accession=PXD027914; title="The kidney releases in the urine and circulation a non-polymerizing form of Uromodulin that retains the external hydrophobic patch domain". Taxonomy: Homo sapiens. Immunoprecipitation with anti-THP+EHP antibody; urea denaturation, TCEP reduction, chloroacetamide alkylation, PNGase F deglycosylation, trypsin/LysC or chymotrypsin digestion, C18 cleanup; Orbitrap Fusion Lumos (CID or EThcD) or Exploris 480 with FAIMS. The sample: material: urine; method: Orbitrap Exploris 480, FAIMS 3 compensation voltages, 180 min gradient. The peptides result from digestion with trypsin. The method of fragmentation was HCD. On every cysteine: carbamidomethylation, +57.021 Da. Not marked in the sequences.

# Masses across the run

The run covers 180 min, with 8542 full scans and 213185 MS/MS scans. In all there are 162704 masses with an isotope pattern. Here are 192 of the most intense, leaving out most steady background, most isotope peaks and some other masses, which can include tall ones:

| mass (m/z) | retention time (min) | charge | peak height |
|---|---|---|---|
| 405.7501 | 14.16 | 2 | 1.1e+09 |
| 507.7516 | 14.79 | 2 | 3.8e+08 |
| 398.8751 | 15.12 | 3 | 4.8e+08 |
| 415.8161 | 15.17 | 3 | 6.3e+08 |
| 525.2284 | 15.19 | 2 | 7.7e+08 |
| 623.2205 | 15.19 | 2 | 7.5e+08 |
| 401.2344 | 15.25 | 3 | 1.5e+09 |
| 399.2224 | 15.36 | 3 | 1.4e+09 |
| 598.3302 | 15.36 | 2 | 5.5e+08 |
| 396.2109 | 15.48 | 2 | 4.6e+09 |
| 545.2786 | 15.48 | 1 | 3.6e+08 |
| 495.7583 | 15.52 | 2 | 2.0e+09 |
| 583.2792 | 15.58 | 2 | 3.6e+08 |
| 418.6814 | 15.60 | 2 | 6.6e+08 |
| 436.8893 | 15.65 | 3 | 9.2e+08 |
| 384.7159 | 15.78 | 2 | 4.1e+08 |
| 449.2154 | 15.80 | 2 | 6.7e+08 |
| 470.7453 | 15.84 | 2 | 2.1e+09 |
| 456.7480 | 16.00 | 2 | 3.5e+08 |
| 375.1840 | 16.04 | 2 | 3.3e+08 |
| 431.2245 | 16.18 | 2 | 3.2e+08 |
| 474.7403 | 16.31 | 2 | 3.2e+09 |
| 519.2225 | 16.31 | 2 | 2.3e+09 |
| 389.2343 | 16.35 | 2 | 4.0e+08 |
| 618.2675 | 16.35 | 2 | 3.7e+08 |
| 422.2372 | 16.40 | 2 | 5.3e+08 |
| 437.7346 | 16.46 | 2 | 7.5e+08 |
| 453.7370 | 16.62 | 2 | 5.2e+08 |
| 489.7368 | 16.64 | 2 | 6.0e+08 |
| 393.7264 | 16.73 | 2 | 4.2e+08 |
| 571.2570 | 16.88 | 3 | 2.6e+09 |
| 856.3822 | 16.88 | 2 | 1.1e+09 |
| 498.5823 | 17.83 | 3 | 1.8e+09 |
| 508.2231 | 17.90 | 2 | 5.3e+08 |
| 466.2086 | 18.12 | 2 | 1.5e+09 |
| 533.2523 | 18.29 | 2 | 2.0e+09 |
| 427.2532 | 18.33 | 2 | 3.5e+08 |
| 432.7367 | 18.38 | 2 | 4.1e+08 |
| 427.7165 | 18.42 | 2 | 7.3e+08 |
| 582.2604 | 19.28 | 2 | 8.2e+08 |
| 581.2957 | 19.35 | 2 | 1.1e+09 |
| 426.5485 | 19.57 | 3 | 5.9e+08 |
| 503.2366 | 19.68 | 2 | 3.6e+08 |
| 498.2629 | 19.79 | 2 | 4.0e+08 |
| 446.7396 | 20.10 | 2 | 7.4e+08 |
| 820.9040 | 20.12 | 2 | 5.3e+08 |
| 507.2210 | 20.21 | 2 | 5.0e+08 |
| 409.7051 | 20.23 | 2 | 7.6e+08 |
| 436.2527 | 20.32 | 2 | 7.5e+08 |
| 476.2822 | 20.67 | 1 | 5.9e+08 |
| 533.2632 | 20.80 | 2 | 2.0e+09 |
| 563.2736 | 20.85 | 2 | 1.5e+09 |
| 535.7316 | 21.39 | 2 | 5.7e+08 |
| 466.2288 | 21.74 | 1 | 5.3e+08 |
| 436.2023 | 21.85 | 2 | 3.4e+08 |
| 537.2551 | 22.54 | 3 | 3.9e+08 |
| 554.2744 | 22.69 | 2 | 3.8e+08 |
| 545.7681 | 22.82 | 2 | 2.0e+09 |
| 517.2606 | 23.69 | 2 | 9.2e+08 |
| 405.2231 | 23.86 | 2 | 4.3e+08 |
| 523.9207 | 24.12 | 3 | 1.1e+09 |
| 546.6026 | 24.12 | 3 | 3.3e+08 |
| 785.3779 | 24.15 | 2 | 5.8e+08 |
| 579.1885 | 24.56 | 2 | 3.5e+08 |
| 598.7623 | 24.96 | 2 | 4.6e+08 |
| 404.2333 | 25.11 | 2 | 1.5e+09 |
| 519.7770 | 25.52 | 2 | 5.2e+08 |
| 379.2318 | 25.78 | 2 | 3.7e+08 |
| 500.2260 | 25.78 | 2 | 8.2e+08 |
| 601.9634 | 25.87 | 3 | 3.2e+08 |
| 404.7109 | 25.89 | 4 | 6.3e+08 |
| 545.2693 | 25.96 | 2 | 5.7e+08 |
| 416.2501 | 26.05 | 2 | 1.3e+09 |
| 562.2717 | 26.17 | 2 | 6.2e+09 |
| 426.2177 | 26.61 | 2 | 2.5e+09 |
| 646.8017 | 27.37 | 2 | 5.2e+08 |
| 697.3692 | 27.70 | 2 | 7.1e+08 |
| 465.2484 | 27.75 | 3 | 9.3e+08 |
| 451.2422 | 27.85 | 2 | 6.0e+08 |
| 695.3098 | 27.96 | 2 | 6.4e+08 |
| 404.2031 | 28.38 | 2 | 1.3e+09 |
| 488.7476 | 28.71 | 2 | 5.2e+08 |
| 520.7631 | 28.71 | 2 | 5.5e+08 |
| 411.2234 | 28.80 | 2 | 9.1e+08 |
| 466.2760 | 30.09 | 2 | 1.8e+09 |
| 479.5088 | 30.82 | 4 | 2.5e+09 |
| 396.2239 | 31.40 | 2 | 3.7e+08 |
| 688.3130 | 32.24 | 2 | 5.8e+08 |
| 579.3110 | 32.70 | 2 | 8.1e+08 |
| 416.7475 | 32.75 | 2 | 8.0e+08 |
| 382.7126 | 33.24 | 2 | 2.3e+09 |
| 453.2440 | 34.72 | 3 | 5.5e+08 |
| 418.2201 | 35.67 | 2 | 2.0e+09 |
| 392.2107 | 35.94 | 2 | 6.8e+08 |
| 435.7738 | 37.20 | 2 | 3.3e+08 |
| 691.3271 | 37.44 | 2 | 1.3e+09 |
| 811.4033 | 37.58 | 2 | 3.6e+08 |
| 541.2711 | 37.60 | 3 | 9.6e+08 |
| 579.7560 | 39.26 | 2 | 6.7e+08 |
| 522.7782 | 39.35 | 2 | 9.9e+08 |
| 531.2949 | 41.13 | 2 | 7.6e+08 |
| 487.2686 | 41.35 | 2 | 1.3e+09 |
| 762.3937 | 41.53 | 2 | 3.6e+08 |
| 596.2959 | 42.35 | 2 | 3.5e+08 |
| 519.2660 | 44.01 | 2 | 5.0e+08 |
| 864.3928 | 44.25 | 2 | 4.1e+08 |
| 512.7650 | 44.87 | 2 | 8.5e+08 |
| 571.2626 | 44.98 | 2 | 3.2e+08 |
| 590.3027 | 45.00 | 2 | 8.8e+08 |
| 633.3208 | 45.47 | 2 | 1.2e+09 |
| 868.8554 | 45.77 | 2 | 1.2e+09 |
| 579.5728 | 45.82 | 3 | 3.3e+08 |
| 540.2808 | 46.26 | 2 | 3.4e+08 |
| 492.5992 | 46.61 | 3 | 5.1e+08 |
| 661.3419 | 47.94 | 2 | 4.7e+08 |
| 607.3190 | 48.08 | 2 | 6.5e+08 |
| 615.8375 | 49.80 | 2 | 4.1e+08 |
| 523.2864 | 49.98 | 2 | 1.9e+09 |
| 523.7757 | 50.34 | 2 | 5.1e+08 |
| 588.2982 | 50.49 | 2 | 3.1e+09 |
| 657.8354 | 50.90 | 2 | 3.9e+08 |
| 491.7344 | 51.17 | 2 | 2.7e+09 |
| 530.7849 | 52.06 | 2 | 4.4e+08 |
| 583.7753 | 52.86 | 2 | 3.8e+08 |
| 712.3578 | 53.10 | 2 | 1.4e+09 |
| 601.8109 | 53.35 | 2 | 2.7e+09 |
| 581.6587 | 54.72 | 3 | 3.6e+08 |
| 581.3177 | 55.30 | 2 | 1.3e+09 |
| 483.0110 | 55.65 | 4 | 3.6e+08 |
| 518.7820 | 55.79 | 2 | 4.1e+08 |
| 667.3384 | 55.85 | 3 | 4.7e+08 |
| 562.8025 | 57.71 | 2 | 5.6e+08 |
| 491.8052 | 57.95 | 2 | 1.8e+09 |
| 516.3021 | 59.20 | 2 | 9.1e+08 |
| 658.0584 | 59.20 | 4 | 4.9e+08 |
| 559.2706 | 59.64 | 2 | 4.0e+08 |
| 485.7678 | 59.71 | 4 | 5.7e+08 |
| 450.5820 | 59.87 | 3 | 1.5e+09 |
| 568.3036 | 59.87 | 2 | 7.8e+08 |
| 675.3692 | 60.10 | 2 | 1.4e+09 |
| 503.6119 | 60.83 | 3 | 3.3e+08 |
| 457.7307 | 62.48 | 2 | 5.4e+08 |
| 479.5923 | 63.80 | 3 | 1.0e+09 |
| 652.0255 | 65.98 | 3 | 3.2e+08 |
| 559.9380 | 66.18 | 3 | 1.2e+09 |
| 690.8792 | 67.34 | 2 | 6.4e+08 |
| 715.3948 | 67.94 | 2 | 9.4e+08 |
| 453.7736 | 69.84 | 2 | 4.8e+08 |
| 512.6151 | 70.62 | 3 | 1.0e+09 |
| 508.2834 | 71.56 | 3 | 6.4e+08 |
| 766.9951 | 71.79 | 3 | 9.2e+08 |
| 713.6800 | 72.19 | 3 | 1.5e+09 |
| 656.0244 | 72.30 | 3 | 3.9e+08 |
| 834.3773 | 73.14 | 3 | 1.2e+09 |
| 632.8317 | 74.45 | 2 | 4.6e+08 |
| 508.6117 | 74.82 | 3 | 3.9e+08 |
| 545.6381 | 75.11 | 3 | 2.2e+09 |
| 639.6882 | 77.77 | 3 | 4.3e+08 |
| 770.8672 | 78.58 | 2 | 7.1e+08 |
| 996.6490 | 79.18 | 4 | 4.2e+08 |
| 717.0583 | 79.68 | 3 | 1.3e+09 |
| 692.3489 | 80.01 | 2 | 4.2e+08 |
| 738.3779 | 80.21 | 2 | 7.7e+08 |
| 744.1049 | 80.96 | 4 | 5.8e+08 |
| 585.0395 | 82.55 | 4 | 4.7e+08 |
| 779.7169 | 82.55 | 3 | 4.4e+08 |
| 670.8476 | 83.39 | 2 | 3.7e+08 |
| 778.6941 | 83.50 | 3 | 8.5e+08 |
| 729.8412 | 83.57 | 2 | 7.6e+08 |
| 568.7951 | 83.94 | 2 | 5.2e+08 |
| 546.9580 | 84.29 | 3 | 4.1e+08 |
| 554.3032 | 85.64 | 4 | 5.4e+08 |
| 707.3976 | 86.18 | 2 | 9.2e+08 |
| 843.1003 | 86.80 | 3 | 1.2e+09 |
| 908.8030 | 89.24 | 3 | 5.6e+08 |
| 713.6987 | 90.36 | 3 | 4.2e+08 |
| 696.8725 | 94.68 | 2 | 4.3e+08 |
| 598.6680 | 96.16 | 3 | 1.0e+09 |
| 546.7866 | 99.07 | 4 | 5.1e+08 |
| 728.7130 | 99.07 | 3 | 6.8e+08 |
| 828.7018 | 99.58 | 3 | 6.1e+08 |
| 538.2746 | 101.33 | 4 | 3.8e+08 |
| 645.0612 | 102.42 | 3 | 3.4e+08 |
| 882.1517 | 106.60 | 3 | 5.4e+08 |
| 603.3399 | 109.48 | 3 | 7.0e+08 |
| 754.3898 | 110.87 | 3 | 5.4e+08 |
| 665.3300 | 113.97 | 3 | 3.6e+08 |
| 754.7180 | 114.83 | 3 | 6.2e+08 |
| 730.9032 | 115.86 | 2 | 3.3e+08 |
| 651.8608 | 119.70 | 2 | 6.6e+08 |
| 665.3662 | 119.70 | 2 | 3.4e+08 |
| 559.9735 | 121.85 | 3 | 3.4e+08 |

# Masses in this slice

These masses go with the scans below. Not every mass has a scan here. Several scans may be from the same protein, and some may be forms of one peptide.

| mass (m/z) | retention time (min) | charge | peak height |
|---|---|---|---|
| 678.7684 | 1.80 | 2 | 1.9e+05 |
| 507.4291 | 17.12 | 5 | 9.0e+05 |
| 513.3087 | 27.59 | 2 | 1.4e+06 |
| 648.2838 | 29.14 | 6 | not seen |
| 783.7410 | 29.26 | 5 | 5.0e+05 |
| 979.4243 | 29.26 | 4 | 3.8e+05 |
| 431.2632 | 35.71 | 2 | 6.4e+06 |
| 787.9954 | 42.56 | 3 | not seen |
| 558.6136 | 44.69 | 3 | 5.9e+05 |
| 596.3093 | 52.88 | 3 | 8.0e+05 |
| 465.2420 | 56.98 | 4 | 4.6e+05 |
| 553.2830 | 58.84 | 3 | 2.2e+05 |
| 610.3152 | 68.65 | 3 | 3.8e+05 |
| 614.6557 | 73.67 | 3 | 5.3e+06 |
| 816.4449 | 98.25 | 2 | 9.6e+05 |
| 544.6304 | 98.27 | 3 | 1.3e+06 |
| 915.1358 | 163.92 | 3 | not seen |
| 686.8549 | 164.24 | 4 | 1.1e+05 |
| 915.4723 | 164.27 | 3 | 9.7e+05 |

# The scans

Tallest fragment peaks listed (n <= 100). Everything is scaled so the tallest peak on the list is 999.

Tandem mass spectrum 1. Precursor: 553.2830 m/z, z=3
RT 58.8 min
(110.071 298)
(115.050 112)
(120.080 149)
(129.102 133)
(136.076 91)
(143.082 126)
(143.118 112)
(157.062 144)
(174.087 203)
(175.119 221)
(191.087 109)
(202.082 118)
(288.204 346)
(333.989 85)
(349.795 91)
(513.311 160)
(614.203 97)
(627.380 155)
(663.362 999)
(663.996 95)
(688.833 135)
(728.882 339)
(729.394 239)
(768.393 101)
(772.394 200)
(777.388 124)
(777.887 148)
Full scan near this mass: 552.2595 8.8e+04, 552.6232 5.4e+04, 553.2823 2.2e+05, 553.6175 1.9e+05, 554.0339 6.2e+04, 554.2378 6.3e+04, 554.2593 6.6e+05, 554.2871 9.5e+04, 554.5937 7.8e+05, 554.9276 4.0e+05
Putative peptide: NSMGQDLERPLELR - near certain, 99%
Source protein: Desmoglein-1 (DSG1, Q02413), a common contaminant
Annotated peaks: 174.087 (a2); 175.119 (y1); 202.082 (b2); 288.204 (y2); 513.311 (y8²⁺); 627.380 (y5); 663.362 (y11²⁺); 728.882 (y12²⁺); 772.394 (y13²⁺)

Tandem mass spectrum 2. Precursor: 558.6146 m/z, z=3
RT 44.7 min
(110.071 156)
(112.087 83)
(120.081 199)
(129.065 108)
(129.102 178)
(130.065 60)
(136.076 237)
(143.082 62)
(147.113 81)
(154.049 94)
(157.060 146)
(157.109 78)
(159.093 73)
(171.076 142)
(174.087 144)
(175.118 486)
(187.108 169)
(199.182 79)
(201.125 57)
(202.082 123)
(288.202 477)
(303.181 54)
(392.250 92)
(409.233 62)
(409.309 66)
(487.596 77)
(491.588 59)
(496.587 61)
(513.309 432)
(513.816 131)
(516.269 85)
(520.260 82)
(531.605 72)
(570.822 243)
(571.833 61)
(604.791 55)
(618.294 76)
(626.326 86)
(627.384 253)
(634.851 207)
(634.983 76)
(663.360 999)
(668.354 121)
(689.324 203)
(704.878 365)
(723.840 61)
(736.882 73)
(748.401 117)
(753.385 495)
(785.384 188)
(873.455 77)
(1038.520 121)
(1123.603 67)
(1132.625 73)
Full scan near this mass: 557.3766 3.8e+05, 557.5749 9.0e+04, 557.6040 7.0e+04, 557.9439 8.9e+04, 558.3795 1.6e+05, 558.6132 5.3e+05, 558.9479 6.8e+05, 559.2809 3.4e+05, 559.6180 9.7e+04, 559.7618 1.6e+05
Relative to scan 1, the neutral mass is about 15.99 Da heavier. Shared peaks include that scan's b2, y1, y2, y5, y8²⁺ and y11²⁺. Shifted by that mass, divided by the ion's charge: that scan's y12²⁺ to 736.882.
Putative peptide: NSM[+15.9949]GQDLERPLELR - near certain, 99%
Source protein: Desmoglein-1 (DSG1, Q02413), a common contaminant
Annotated peaks: 112.087 (imm. R-NH3); 157.109 (y1-H2O); 174.087 (a2); 175.118 (y1); 202.082 (b2); 288.202 (y2); 392.250 (y6²⁺); 491.588 (y12³⁺); 513.309 (y8²⁺); 570.822 (y9²⁺); 627.384 (y5); 634.851 (y10²⁺); 663.360 (y11²⁺); 704.878 (y12-CH4SO²⁺); 736.882 (y12²⁺); 1123.603 (y9-NH3)

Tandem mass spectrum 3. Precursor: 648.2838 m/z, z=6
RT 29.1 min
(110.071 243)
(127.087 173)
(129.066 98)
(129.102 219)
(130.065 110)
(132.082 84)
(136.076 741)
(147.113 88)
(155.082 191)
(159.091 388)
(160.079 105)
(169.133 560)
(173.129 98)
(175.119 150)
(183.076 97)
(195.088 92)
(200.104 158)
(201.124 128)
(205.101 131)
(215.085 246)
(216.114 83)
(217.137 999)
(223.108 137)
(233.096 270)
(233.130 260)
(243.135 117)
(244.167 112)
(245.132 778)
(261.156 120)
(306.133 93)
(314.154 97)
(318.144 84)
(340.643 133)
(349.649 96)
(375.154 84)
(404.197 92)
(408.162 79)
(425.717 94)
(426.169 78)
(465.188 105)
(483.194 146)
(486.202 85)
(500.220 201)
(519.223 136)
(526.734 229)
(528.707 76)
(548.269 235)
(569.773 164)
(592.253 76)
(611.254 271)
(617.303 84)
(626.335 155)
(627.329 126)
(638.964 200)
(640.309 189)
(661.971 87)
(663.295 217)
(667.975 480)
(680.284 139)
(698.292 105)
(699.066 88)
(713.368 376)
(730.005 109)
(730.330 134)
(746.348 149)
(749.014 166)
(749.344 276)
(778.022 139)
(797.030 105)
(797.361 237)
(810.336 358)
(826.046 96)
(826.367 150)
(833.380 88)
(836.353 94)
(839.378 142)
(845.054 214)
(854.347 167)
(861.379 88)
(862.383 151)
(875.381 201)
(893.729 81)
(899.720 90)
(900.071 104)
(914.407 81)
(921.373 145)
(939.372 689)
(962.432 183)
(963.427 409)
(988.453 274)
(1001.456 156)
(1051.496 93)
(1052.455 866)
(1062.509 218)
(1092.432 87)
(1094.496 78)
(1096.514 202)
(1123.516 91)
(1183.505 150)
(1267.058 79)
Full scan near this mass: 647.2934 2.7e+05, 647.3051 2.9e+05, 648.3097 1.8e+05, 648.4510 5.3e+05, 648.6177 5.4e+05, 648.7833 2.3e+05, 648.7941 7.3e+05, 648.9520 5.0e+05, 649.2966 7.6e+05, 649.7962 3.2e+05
Putative peptide: HGSGSGQSSSYGPYGSGSGWSSSRGPYESGSGHSSGLGHR - near certain, 99%
Source protein: Hornerin (HRNR, Q86YZ3), a common contaminant
Annotated peaks: 110.071 (imm. H); 136.076 (imm. Y); 159.091 (imm. W); 175.119 (y1); 195.088 (b2); 233.096 (b6-H2O²⁺); 233.130 (y4-NH3²⁺); 306.133 (b7²⁺); 318.144 (int. YGP); 340.643 (b8-H2O²⁺); 349.649 (b8²⁺); 408.162 (b5-H2O); 425.717 (y8²⁺); 426.169 (b5); 465.188 (b6-H2O); 483.194 (b6); 569.773 (y12²⁺); 611.254 (b7); 626.335 (y6); 638.964 (y19³⁺); 667.975 (y20³⁺); 680.284 (b8-H2O); 698.292 (b8); 713.368 (y7); 730.005 (y21³⁺); 749.014 (y22³⁺); 749.344 (y22³⁺+i); 778.022 (y23³⁺); 797.030 (y24³⁺); 797.361 (y24³⁺+i); 826.046 (y25³⁺); 845.054 (y26³⁺); 854.347 (b10-H2O); 862.383 (y17-NH3²⁺); 1001.456 (y20²⁺); 1051.496 (y11); 1092.432 (b12); 1094.496 (y21²⁺); 1267.058 (y26²⁺)
Apparently also in the isolation window: LMIEM[+15.9949]DGTENK, charge 2, m/z 648.80; its peaks: 147.113 (y1); 245.132 (b2); 261.156 (y2); 548.269 (y5); 663.295 (y6); 939.372 (y8); 1052.455 (y9); 1183.505 (y10)

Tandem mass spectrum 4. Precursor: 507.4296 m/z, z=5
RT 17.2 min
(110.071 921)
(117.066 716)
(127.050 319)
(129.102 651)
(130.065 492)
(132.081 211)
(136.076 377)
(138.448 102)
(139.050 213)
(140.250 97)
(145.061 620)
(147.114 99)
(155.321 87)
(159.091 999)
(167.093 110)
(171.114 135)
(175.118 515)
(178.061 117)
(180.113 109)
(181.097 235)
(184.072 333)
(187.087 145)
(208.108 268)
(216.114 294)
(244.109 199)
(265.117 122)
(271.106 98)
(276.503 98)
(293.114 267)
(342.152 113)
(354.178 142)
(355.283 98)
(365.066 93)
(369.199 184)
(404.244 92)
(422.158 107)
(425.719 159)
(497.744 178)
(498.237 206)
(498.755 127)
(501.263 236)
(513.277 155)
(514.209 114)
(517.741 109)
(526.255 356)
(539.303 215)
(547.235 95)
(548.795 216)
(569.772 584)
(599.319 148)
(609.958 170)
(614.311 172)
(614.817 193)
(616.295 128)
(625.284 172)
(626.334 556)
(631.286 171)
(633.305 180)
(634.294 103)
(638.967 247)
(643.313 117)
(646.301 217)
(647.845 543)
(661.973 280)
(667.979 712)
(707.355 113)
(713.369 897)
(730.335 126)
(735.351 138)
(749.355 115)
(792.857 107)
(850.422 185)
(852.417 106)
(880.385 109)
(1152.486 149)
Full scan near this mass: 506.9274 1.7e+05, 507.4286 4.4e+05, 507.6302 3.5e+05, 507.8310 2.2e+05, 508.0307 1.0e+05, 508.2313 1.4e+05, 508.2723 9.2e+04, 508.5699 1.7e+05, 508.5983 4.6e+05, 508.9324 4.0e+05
Relative to scan 3, the neutral mass is about 1351.55 Da lighter. Recurring here: scan 3's y1, y6, y7, y8²⁺, y12²⁺, y19³⁺ and y20³⁺.
Putative peptide: GSGSGWSSSRGPYESGSGHSSGLGHR - near certain, 99%
Source protein: Hornerin (HRNR, Q86YZ3), a common contaminant
Annotated peaks: 110.071 (imm. H); 117.066 (a2); 127.050 (b2-H2O); 136.076 (imm. Y); 145.061 (b2); 159.091 (imm. W); 171.114 (int. GL); 175.118 (y1); 184.072 (b3-H2O); 216.114 (int. GW-CO); 244.109 (int. GW); 265.117 (int. YE-CO); 271.106 (b4-H2O); 293.114 (int. YE); 369.199 (y3); 425.719 (y8²⁺); 497.744 (y10²⁺); 514.209 (b6-H2O); 517.741 (y11-NH3²⁺); 526.255 (y11²⁺); 539.303 (y5); 569.772 (y12²⁺); 609.958 (y18³⁺); 625.284 (y13-H2O²⁺); 626.334 (y6); 634.294 (y13²⁺); 638.967 (y19³⁺); 667.979 (y20³⁺); 713.369 (y7); 792.857 (y16²⁺); 850.422 (y8)

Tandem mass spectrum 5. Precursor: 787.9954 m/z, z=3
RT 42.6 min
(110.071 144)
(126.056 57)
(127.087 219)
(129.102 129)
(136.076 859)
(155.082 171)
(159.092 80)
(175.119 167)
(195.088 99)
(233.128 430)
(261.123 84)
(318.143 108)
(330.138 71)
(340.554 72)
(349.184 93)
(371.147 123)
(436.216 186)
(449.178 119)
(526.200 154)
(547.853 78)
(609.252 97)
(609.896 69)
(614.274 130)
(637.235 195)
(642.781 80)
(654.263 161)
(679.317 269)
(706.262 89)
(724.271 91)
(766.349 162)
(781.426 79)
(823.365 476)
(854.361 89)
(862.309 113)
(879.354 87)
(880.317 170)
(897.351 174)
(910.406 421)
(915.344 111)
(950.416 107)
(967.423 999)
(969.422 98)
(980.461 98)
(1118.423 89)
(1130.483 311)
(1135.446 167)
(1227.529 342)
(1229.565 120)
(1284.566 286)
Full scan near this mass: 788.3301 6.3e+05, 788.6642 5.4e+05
Putative peptide: [+43.0058]-HGSGSGQSSSYGPYGSGSGWSSSR - long shot, 35%
Source protein: Hornerin (HRNR, Q86YZ3), a common contaminant, if the peptide is right
Annotated peaks: 110.071 (imm. H); 127.087 (int. GP-CO); 136.076 (imm. Y); 155.082 (int. GP); 159.092 (imm. W); 175.119 (y1); 233.128 (int. PY-CO); 261.123 (int. PY); 318.143 (int. YGP); 330.138 (int. GSGQ); 349.184 (y3); 371.147 (b8²⁺); 436.216 (y4); 449.178 (b10-H2O²⁺); 526.200 (b6); 614.274 (y12²⁺); 637.235 (b7-NH3); 642.781 (y13²⁺); 654.263 (b7); 679.317 (y6); 724.271 (b8-NH3); 766.349 (y7); 823.365 (y8); 897.351 (b10-H2O); 910.406 (y9); 915.344 (b10); 967.423 (y10); 1118.423 (b12-NH3); 1130.483 (y11); 1135.446 (b12); 1227.529 (y12); 1284.566 (y13)

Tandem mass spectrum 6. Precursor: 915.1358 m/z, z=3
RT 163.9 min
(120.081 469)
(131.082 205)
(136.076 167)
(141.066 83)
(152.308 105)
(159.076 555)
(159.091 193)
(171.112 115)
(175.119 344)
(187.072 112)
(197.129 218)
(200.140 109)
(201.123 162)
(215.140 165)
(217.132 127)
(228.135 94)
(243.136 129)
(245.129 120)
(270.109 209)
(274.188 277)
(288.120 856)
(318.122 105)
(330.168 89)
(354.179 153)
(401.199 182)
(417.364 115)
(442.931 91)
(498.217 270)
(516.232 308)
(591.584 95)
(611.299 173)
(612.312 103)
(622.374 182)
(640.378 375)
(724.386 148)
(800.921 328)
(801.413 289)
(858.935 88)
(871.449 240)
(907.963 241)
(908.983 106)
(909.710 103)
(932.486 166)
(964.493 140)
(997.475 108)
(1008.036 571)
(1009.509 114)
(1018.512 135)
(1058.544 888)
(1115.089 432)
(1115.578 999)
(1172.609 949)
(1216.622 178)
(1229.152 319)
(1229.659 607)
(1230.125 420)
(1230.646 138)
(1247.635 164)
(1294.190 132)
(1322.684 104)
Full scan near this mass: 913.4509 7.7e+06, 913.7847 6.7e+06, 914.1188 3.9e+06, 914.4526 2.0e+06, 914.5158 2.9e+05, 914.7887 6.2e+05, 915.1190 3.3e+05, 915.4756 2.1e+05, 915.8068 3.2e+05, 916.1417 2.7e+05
Putative peptide: TGEINITSIVDREVTPFFIIYCR - very likely, 90%
Source protein: Desmoglein-1 (DSG1, Q02413), a common contaminant
Annotated peaks: 120.081 (imm. F); 131.082 (a2); 136.076 (imm. Y); 141.066 (b2-H2O); 159.076 (b2); 175.119 (y1); 187.072 (int. GE); 197.129 (int. IT-H2O); 200.140 (int. IN-CO); 201.123 (int. SI); 215.140 (int. IT); 217.132 (int. PF-CO); 228.135 (int. IN); 243.136 (int. EI); 245.129 (int. PF); 270.109 (b3-H2O); 288.120 (b3); 318.122 (y2-NH3); 330.168 (int. EVT); 354.179 (y5-NH3²⁺); 401.199 (b4); 498.217 (y3); 611.299 (y4); 724.386 (y5); 800.921 (y12²⁺); 871.449 (y6); 907.963 (y14²⁺); 964.493 (y15²⁺); 1008.036 (y16²⁺); 1018.512 (y7); 1058.544 (y17²⁺); 1115.089 (y18²⁺); 1115.578 (y8); 1216.622 (y9)

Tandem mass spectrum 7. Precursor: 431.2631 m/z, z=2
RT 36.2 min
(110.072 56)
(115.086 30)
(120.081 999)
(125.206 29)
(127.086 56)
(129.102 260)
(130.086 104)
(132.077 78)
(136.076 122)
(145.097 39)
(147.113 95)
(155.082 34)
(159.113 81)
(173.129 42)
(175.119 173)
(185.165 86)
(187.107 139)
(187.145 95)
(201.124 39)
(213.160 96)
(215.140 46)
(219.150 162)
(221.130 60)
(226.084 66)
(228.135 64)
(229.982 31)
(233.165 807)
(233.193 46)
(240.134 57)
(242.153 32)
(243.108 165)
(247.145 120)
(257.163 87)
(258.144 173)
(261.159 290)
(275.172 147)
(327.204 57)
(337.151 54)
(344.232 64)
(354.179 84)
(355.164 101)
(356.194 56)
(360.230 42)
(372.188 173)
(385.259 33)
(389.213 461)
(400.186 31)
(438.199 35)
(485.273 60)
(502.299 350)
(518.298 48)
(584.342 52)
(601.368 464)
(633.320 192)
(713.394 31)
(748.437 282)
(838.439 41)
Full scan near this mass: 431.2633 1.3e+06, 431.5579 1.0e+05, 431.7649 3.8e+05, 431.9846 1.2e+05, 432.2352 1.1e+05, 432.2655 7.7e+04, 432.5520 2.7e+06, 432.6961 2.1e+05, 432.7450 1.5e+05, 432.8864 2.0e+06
Putative peptide: IFVINQK - near certain, 99%
Source protein: Desmoglein-1 (DSG1, Q02413), a common contaminant
Annotated peaks: 120.081 (imm. F); 129.102 (y1-H2O); 130.086 (y1-NH3); 147.113 (y1); 185.165 (int. VI-CO); 213.160 (int. VI); 219.150 (int. FV-CO); 228.135 (int. IN); 233.165 (a2); 243.108 (int. NQ); 247.145 (int. FV); 257.163 (y2-H2O); 258.144 (y2-NH3); 261.159 (b2); 275.172 (y2); 327.204 (int. VIN); 356.194 (int. INQ); 360.230 (b3); 372.188 (y3-NH3); 389.213 (y3); 485.273 (y4-NH3); 502.299 (y4); 584.342 (y5-NH3); 601.368 (y5); 748.437 (y6)

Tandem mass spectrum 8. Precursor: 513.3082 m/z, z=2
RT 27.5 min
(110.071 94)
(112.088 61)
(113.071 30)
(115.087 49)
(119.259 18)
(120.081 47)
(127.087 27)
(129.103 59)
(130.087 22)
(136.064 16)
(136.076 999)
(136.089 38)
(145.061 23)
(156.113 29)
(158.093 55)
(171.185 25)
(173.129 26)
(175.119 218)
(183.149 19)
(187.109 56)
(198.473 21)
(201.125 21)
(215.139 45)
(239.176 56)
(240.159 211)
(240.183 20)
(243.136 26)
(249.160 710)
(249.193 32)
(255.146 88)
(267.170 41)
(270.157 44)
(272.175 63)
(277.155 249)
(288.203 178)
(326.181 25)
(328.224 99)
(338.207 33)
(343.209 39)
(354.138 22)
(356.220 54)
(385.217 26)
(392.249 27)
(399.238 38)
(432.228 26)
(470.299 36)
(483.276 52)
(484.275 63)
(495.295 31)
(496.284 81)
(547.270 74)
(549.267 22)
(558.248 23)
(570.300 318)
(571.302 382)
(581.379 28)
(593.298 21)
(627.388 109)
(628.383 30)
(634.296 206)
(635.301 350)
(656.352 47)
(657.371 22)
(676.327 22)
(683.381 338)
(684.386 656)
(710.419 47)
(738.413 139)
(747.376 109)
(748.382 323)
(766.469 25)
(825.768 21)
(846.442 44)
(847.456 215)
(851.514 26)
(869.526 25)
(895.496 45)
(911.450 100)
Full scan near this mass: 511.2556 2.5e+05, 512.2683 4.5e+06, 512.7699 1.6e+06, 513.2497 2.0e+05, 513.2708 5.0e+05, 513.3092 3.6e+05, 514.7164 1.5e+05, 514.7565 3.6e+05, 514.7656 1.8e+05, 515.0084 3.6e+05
Compared with scan 1, this peptide measures about 632.23 Da lighter. Shared peaks include that scan's y1, y2 and y5.
Putative peptide: LERPLELR - toss-up, 50%
Source protein: Desmoglein-1 (DSG1, Q02413) (or a close relative), a common contaminant, if the peptide is right
Annotated peaks: 112.088 (imm. R-NH3); 158.093 (y1-NH3); 175.119 (y1); 215.139 (a2); 243.136 (b2); 288.203 (y2); 392.249 (y6²⁺); 399.238 (b3); 496.284 (b4); 627.388 (y5); 738.413 (b6); 766.469 (y6-NH3); 851.514 (b7); 895.496 (y7-NH3)

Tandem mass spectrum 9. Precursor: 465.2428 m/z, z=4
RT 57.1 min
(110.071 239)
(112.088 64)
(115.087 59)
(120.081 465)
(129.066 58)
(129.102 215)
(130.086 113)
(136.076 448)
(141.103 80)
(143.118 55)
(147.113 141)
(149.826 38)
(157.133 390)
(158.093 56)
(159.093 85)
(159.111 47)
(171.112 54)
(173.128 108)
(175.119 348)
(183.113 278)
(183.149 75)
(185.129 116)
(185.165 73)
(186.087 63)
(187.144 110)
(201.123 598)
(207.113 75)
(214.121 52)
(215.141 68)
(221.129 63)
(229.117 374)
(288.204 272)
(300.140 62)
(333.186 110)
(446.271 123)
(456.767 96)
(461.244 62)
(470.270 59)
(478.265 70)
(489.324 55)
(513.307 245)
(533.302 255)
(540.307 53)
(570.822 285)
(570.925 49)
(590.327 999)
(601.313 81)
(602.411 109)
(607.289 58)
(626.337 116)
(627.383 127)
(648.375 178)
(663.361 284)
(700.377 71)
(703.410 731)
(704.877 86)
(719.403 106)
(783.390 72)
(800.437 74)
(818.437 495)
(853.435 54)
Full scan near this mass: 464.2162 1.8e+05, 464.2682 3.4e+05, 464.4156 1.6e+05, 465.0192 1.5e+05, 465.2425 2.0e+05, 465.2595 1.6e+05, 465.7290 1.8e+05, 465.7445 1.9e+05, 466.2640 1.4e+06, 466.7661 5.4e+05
Relative to scan 2, this peptide measures about 184.12 Da heavier. The peaks in common include that scan's y1, y2, y5, y8²⁺, y9²⁺ and y11²⁺.
Putative peptide: ALNSM[+15.9949]GQDLERPLELR - near certain, 99%
Source protein: Desmoglein-1 (DSG1, Q02413), a common contaminant
Annotated peaks: 112.088 (imm. R-NH3); 157.133 (a2); 158.093 (y1-NH3); 175.119 (y1); 185.129 (b2); 288.204 (y2); 456.767 (y7²⁺); 513.307 (y8²⁺); 570.822 (y9²⁺); 607.289 (b11-H2O²⁺); 626.337 (y10-NH3²⁺); 627.383 (y5); 663.361 (y11²⁺)

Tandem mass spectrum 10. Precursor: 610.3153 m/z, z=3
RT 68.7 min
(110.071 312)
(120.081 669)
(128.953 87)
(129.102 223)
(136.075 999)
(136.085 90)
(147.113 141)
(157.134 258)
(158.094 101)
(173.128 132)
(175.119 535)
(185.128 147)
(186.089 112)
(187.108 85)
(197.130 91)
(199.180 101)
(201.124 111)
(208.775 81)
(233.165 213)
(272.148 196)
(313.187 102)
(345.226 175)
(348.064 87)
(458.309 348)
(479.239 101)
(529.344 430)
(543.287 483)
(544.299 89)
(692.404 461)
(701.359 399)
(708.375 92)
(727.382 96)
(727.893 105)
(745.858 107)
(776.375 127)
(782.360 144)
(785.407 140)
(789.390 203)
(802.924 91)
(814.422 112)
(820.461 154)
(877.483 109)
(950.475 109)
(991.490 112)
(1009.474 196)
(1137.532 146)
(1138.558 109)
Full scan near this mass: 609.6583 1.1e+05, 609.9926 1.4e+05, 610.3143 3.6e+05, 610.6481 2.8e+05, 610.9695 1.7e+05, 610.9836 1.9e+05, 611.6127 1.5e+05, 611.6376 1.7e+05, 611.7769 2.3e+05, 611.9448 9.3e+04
Putative peptide: FLDREQYGQYALAVR - near certain, 99%
Source protein: Desmoglein-1 (DSG1, Q02413), a common contaminant
Annotated peaks: 120.081 (imm. F); 136.075 (imm. Y); 157.134 (int. AL-CO); 158.094 (y1-NH3); 175.119 (y1); 185.128 (int. AL); 186.089 (int. GQ); 233.165 (a2); 345.226 (y3); 458.309 (y4); 529.344 (y5); 692.404 (y6); 727.382 (y12²⁺); 776.375 (y13-NH3²⁺); 789.390 (b6); 820.461 (y7); 877.483 (y8); 1009.474 (b8); 1137.532 (b9)

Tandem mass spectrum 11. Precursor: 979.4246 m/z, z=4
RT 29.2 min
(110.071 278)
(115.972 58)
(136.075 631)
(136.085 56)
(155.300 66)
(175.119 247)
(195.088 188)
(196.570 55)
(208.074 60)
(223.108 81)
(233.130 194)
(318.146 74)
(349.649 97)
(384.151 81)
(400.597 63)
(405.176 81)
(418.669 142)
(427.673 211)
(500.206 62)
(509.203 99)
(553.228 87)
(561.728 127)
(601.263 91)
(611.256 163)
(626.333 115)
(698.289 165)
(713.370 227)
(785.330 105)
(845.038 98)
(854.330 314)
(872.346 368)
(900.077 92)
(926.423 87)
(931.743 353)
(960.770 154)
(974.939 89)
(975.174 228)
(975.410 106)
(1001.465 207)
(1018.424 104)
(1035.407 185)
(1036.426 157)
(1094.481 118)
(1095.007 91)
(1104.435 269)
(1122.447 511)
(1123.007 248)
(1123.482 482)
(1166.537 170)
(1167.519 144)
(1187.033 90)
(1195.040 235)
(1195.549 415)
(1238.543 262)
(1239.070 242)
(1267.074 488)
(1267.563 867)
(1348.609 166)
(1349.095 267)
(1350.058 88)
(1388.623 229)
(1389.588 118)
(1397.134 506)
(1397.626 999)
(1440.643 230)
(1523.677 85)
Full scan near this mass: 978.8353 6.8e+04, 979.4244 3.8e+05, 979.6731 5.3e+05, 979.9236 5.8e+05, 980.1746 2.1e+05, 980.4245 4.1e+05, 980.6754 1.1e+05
Against scan 4, the neutral mass is about 1381.56 Da heavier. The peaks in common include scan 4's y1, y6 and y7.
Putative peptide: HGSGSGQSSSYSPYGSGSGWSSSRGPYESGSGHSSGLGHR - very likely, 90%
Source protein: Hornerin (HRNR, Q86YZ3), a common contaminant
Annotated peaks: 110.071 (imm. H); 136.075 (imm. Y); 175.119 (y1); 195.088 (b2); 233.130 (y4-NH3²⁺); 318.146 (int. PYG); 349.649 (b8²⁺); 384.151 (b9-H2O²⁺); 405.176 (int. SPYG); 427.673 (b10-H2O²⁺); 509.203 (b11-H2O²⁺); 561.728 (b12²⁺); 611.256 (b7); 626.333 (y6); 698.289 (b8); 713.370 (y7); 785.330 (b9); 845.038 (y26³⁺); 854.330 (b10-H2O); 872.346 (b10); 931.743 (y28³⁺); 960.770 (y29³⁺); 974.939 (parent-H2O⁴⁺); 975.174 (parent-NH3⁴⁺); 1001.465 (y20²⁺); 1035.407 (b11); 1094.481 (y21²⁺); 1104.435 (b12-H2O); 1122.447 (b12); 1123.007 (y22²⁺); 1166.537 (y23²⁺); 1195.040 (y24²⁺); 1195.549 (y24²⁺+i); 1238.543 (y25²⁺); 1267.074 (y26²⁺); 1267.563 (y13); 1348.609 (y27²⁺); 1388.623 (y28-NH3²⁺); 1397.134 (y28²⁺); 1397.626 (y28²⁺+i); 1440.643 (y29²⁺)

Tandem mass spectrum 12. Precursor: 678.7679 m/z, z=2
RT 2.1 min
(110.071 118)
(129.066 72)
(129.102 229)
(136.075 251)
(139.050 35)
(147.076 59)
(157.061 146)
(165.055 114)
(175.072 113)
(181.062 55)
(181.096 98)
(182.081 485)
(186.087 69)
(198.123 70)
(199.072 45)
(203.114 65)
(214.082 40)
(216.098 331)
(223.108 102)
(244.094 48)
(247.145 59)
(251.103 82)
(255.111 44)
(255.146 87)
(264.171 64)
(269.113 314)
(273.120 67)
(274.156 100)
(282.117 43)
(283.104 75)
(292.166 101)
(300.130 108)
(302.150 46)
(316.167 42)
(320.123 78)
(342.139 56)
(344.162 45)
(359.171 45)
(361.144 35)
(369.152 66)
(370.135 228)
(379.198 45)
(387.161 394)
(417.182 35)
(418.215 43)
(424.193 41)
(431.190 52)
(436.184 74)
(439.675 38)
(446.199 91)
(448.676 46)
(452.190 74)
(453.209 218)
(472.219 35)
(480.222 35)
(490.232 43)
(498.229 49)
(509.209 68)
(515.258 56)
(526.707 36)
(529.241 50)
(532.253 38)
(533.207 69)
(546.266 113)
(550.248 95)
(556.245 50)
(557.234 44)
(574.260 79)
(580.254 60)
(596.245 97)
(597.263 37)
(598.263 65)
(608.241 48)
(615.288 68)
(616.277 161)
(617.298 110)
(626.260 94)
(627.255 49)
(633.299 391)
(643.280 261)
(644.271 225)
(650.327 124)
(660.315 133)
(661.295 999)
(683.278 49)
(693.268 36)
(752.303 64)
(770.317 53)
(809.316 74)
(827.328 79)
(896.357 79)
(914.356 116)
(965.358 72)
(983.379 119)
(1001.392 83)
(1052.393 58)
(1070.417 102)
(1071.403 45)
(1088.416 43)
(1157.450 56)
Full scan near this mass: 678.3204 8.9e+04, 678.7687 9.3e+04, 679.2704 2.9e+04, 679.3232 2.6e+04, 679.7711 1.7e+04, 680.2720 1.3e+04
Putative peptide: GEQHGSSSGSSSSY - near certain, 99%
Source protein: Hornerin (HRNR, Q86YZ3), a common contaminant
Annotated peaks: 110.071 (imm. H); 136.075 (imm. Y); 182.081 (y1); 251.103 (y2-H2O); 269.113 (y2); 342.139 (b7²⁺); 369.152 (int. HGSS); 424.193 (a4); 448.676 (b10-H2O²⁺); 452.190 (b4); 509.209 (b5); 596.245 (b6); 683.278 (b7); 752.303 (b8-H2O); 770.317 (b8); 809.316 (b9-H2O); 827.328 (b9); 896.357 (b10-H2O); 914.356 (b10); 983.379 (b11-H2O); 1001.392 (b11); 1070.417 (b12-H2O); 1071.403 (b12-NH3); 1088.416 (b12); 1157.450 (b13-H2O)

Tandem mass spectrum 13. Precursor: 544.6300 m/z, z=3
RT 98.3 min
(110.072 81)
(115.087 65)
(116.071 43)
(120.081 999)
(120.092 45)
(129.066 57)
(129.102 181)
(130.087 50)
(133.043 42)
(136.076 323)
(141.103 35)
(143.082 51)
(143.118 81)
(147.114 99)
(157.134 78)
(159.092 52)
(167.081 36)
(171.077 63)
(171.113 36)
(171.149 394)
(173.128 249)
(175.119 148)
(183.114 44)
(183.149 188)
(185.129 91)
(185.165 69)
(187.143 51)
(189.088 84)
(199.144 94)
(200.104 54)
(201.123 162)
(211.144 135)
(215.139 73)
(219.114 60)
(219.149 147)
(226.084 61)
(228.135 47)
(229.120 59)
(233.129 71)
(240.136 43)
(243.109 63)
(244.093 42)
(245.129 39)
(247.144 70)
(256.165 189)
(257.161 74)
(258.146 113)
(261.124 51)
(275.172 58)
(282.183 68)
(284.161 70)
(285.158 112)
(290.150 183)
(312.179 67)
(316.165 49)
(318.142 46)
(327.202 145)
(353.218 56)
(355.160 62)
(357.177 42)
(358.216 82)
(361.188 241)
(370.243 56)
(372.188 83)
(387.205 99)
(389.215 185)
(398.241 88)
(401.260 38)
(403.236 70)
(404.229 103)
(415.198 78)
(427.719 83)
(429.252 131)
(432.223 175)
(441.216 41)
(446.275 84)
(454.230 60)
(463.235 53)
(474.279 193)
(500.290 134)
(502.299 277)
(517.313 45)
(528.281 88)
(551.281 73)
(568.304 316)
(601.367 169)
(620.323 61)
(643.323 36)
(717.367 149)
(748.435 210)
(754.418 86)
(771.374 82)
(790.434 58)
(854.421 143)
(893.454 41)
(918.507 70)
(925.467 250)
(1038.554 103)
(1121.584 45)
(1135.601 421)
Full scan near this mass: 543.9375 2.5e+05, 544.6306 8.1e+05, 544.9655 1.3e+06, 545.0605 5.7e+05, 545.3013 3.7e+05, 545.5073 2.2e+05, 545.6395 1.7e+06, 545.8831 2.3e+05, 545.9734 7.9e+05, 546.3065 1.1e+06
Relative to scan 7, this peptide measures about 770.36 Da heavier. Shared peaks include scan 7's y1, y2, y3, y4, y5 and y6.
Putative peptide: IDQPPYGIFVINQK - near certain, 99%
Source protein: Desmoglein-1 (DSG1, Q02413), a common contaminant
Annotated peaks: 120.081 (imm. F); 129.102 (y1-H2O); 130.087 (y1-NH3); 136.076 (imm. Y); 147.114 (y1); 201.123 (a2); 229.120 (b2); 257.161 (y2-H2O); 258.146 (y2-NH3); 275.172 (y2); 327.202 (int. VIN); 357.177 (b3); 372.188 (y3-NH3); 389.215 (y3); 415.198 (int. PPYG); 454.230 (b4); 502.299 (y4); 528.281 (int. PPYGI); 551.281 (b5); 601.367 (y5); 748.435 (y6); 771.374 (b7)

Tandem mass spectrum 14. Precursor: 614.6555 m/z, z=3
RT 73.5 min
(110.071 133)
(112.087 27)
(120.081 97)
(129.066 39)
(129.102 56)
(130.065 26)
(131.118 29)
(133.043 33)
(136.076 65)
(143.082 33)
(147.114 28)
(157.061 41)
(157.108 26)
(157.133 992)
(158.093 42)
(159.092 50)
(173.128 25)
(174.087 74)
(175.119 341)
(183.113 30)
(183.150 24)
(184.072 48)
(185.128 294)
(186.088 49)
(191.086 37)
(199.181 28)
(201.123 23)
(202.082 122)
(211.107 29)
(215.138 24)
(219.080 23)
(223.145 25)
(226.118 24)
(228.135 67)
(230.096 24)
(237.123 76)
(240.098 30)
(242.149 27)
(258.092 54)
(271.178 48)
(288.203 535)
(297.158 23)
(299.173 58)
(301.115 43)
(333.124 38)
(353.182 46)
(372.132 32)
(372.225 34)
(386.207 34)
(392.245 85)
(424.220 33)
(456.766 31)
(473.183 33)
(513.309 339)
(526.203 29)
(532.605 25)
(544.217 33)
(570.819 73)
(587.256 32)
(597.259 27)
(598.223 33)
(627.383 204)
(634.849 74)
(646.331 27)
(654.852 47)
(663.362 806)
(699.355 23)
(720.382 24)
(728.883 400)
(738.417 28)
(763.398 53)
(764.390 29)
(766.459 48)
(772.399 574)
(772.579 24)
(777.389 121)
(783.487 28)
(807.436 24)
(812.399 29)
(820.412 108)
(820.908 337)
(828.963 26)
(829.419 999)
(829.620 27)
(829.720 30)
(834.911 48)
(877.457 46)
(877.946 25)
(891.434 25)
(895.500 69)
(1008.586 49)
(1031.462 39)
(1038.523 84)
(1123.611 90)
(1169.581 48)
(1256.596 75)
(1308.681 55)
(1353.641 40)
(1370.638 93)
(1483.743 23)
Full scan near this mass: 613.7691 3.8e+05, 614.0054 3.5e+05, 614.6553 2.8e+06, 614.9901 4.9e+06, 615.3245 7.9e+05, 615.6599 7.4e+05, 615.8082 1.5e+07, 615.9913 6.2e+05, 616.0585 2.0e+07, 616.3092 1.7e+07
Relative to scan 9, the neutral mass is about 16.00 Da lighter. Recurring here: scan 9's b2, y1, y2, y5, y7²⁺, y8²⁺, y9²⁺ and y11²⁺.
Putative peptide: ALNSMGQDLERPLELR - near certain, 99%
Source protein: Desmoglein-1 (DSG1, Q02413), a common contaminant
Annotated peaks: 112.087 (imm. R-NH3); 157.108 (y1-H2O); 157.133 (a2); 158.093 (y1-NH3); 174.087 (int. NS-CO); 175.119 (y1); 184.072 (int. NS-H2O); 185.128 (b2); 186.088 (int. GQ); 191.086 (int. SM-CO); 202.082 (int. NS); 219.080 (int. SM); 228.135 (int. LN); 271.178 (a3); 288.203 (y2); 299.173 (b3); 301.115 (int. GQD); 333.124 (int. NSM); 386.207 (b4); 392.245 (y6²⁺); 456.766 (y7²⁺); 513.309 (y8²⁺); 570.819 (y9²⁺); 627.383 (y5); 634.849 (y10²⁺); 654.852 (y11-NH3²⁺); 663.362 (y11²⁺); 728.883 (y12²⁺); 763.398 (y13-H2O²⁺); 766.459 (y6-NH3); 772.399 (y13²⁺); 783.487 (y6); 820.412 (y14-H2O²⁺); 820.908 (y14-NH3²⁺); 829.419 (y14²⁺); 877.457 (y15-NH3²⁺); 895.500 (y7-NH3); 1008.586 (y8-NH3); 1123.611 (y9-NH3); 1308.681 (y11-NH3)

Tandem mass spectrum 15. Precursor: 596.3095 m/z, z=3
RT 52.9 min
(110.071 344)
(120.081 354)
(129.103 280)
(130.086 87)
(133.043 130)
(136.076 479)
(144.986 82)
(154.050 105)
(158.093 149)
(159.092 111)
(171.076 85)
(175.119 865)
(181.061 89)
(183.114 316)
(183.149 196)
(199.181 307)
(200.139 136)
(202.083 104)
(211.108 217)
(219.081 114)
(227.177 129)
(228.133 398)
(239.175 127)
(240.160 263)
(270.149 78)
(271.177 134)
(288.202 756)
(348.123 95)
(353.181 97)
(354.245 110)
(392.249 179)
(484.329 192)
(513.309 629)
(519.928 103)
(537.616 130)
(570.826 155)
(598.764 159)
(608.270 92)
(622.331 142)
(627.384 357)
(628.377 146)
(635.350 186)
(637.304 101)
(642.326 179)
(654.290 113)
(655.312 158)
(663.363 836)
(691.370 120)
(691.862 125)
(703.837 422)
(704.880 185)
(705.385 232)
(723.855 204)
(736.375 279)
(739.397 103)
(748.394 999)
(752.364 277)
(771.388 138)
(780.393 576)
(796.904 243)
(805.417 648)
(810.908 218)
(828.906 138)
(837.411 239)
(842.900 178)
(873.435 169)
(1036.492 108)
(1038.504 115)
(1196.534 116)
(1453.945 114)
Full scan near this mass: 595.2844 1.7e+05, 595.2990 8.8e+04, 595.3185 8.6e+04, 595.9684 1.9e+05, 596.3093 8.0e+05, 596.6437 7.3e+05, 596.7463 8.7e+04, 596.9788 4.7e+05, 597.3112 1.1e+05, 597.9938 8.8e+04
Compared with scan 9, the neutral mass is about 71.04 Da lighter. The peaks in common include that scan's y1, y2, y5, y8²⁺, y9²⁺ and y11²⁺.
Putative peptide: LNSM[+15.9949]GQDLERPLELR - near certain, 99%
Source protein: Desmoglein-1 (DSG1, Q02413), a common contaminant
Annotated peaks: 158.093 (y1-NH3); 175.119 (y1); 200.139 (a2); 211.108 (b2-NH3); 228.133 (b2); 271.177 (y2-NH3); 288.202 (y2); 392.249 (y6²⁺); 513.309 (y8²⁺); 570.826 (y9²⁺); 627.384 (y5); 663.363 (y11²⁺); 748.394 (y13-CH4SO²⁺); 771.388 (y13-H2O²⁺); 780.393 (y13²⁺); 805.417 (y14-CH4SO²⁺); 828.906 (y14-NH3²⁺); 837.411 (y14²⁺)

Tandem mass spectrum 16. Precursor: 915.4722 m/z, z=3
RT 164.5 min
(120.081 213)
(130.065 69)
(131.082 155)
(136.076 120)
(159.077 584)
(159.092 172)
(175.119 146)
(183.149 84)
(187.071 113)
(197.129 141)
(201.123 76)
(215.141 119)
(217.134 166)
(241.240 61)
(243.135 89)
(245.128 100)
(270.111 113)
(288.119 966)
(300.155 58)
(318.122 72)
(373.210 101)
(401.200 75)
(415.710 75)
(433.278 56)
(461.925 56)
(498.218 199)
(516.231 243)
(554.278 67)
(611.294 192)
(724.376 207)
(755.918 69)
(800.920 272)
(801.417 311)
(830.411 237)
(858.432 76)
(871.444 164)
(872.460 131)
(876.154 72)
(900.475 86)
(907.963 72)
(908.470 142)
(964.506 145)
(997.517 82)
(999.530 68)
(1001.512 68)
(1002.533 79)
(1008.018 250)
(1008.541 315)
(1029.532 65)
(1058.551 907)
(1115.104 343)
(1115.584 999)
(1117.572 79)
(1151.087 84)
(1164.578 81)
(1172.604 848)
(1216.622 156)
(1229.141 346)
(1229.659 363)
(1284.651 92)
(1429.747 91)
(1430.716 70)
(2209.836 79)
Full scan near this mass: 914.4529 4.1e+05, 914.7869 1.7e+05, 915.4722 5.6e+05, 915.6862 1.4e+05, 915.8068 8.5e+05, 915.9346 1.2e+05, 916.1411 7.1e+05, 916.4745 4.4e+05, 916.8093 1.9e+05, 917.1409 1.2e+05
Relative to scan 6, the neutral mass is about 1.01 Da heavier. Recurring here: scan 6's y8, y9, y12²⁺, y14²⁺, y15²⁺, y16²⁺, y17²⁺ and y18²⁺.
Putative peptide: TGEIN[+0.9840]ITSIVDREVTPFFIIYCR - near certain, 99%
Source protein: Desmoglein-1 (DSG1, Q02413), a common contaminant
Annotated peaks: 120.081 (imm. F); 131.082 (a2); 136.076 (imm. Y); 159.077 (b2); 175.119 (y1); 187.071 (int. GE); 197.129 (int. IT-H2O); 201.123 (int. SI); 215.141 (int. IT); 217.134 (int. PF-CO); 243.135 (int. EI); 245.128 (int. PF); 270.111 (b3-H2O); 288.119 (b3); 300.155 (int. GEI); 318.122 (y2-NH3); 373.210 (a4); 401.200 (b4); 498.218 (y3); 516.231 (b5); 611.294 (y4); 724.376 (y5); 800.920 (y12²⁺); 801.417 (y12²⁺+i); 858.432 (y13²⁺); 871.444 (y6); 907.963 (y14²⁺); 908.470 (y14²⁺+i); 964.506 (y15²⁺); 999.530 (y16-NH3²⁺); 1008.018 (y16²⁺); 1029.532 (b10); 1058.551 (y17²⁺); 1115.104 (y18²⁺); 1115.584 (y8); 1172.604 (y19²⁺); 1216.622 (y9); 1229.141 (y20²⁺); 1284.651 (y21-H2O²⁺)

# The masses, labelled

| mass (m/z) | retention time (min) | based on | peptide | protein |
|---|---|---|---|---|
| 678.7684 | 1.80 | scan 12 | GEQHGSSSGSSSSY | HRNR, a contaminant |
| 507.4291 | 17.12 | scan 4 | GSGSGWSSSRGPYESGSGHSSGLGHR | HRNR, a contaminant |
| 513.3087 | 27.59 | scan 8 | LERPLELR (uncertain) | DSG1 (or a close relative), a contaminant, if the peptide is right |
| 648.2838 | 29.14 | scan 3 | HGSGSGQSSSYGPYGSGSGWSSSRGPYESGSGHSSGLGHR | HRNR, a contaminant |
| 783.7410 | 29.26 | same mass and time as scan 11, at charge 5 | HGSGSGQSSSYSPYGSGSGWSSSRGPYESGSGHSSGLGHR | HRNR, a contaminant |
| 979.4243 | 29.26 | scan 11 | HGSGSGQSSSYSPYGSGSGWSSSRGPYESGSGHSSGLGHR | HRNR, a contaminant |
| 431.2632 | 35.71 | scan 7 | IFVINQK | DSG1, a contaminant |
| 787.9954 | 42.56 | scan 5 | [+43.0058]-HGSGSGQSSSYGPYGSGSGWSSSR (only a guess) | HRNR, a contaminant, if the peptide is right |
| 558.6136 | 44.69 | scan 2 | NSM[+15.9949]GQDLERPLELR | DSG1, a contaminant |
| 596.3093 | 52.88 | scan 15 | LNSM[+15.9949]GQDLERPLELR | DSG1, a contaminant |
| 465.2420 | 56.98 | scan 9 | ALNSM[+15.9949]GQDLERPLELR | DSG1, a contaminant |
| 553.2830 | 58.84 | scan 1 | NSMGQDLERPLELR | DSG1, a contaminant |
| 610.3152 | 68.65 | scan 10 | FLDREQYGQYALAVR | DSG1, a contaminant |
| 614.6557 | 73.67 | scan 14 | ALNSMGQDLERPLELR | DSG1, a contaminant |
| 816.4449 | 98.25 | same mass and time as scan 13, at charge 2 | IDQPPYGIFVINQK | DSG1, a contaminant |
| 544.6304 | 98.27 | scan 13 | IDQPPYGIFVINQK | DSG1, a contaminant |
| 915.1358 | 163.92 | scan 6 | TGEINITSIVDREVTPFFIIYCR | DSG1, a contaminant |
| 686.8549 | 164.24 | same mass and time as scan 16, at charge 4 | TGEIN[+0.9840]ITSIVDREVTPFFIIYCR | DSG1, a contaminant |
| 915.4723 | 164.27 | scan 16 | TGEIN[+0.9840]ITSIVDREVTPFFIIYCR | DSG1, a contaminant |

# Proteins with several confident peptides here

- Scans 1, 2, 6, 7, 9, 10, 13, 14, 15 and 16: 7 peptides of Desmoglein-1 (DSG1, Q02413), a common contaminant. These scans cover residues 92-144 and 224-238 of its 1049 residues. Scan 8 may belong here too.
- Scans 3, 4, 11 and 12: 4 peptides of Hornerin (HRNR, Q86YZ3), a common contaminant. These scans cover residues 1910-1923, 1954-1993 and 2424-2463 of its 2850 residues. Scan 5 may belong here too.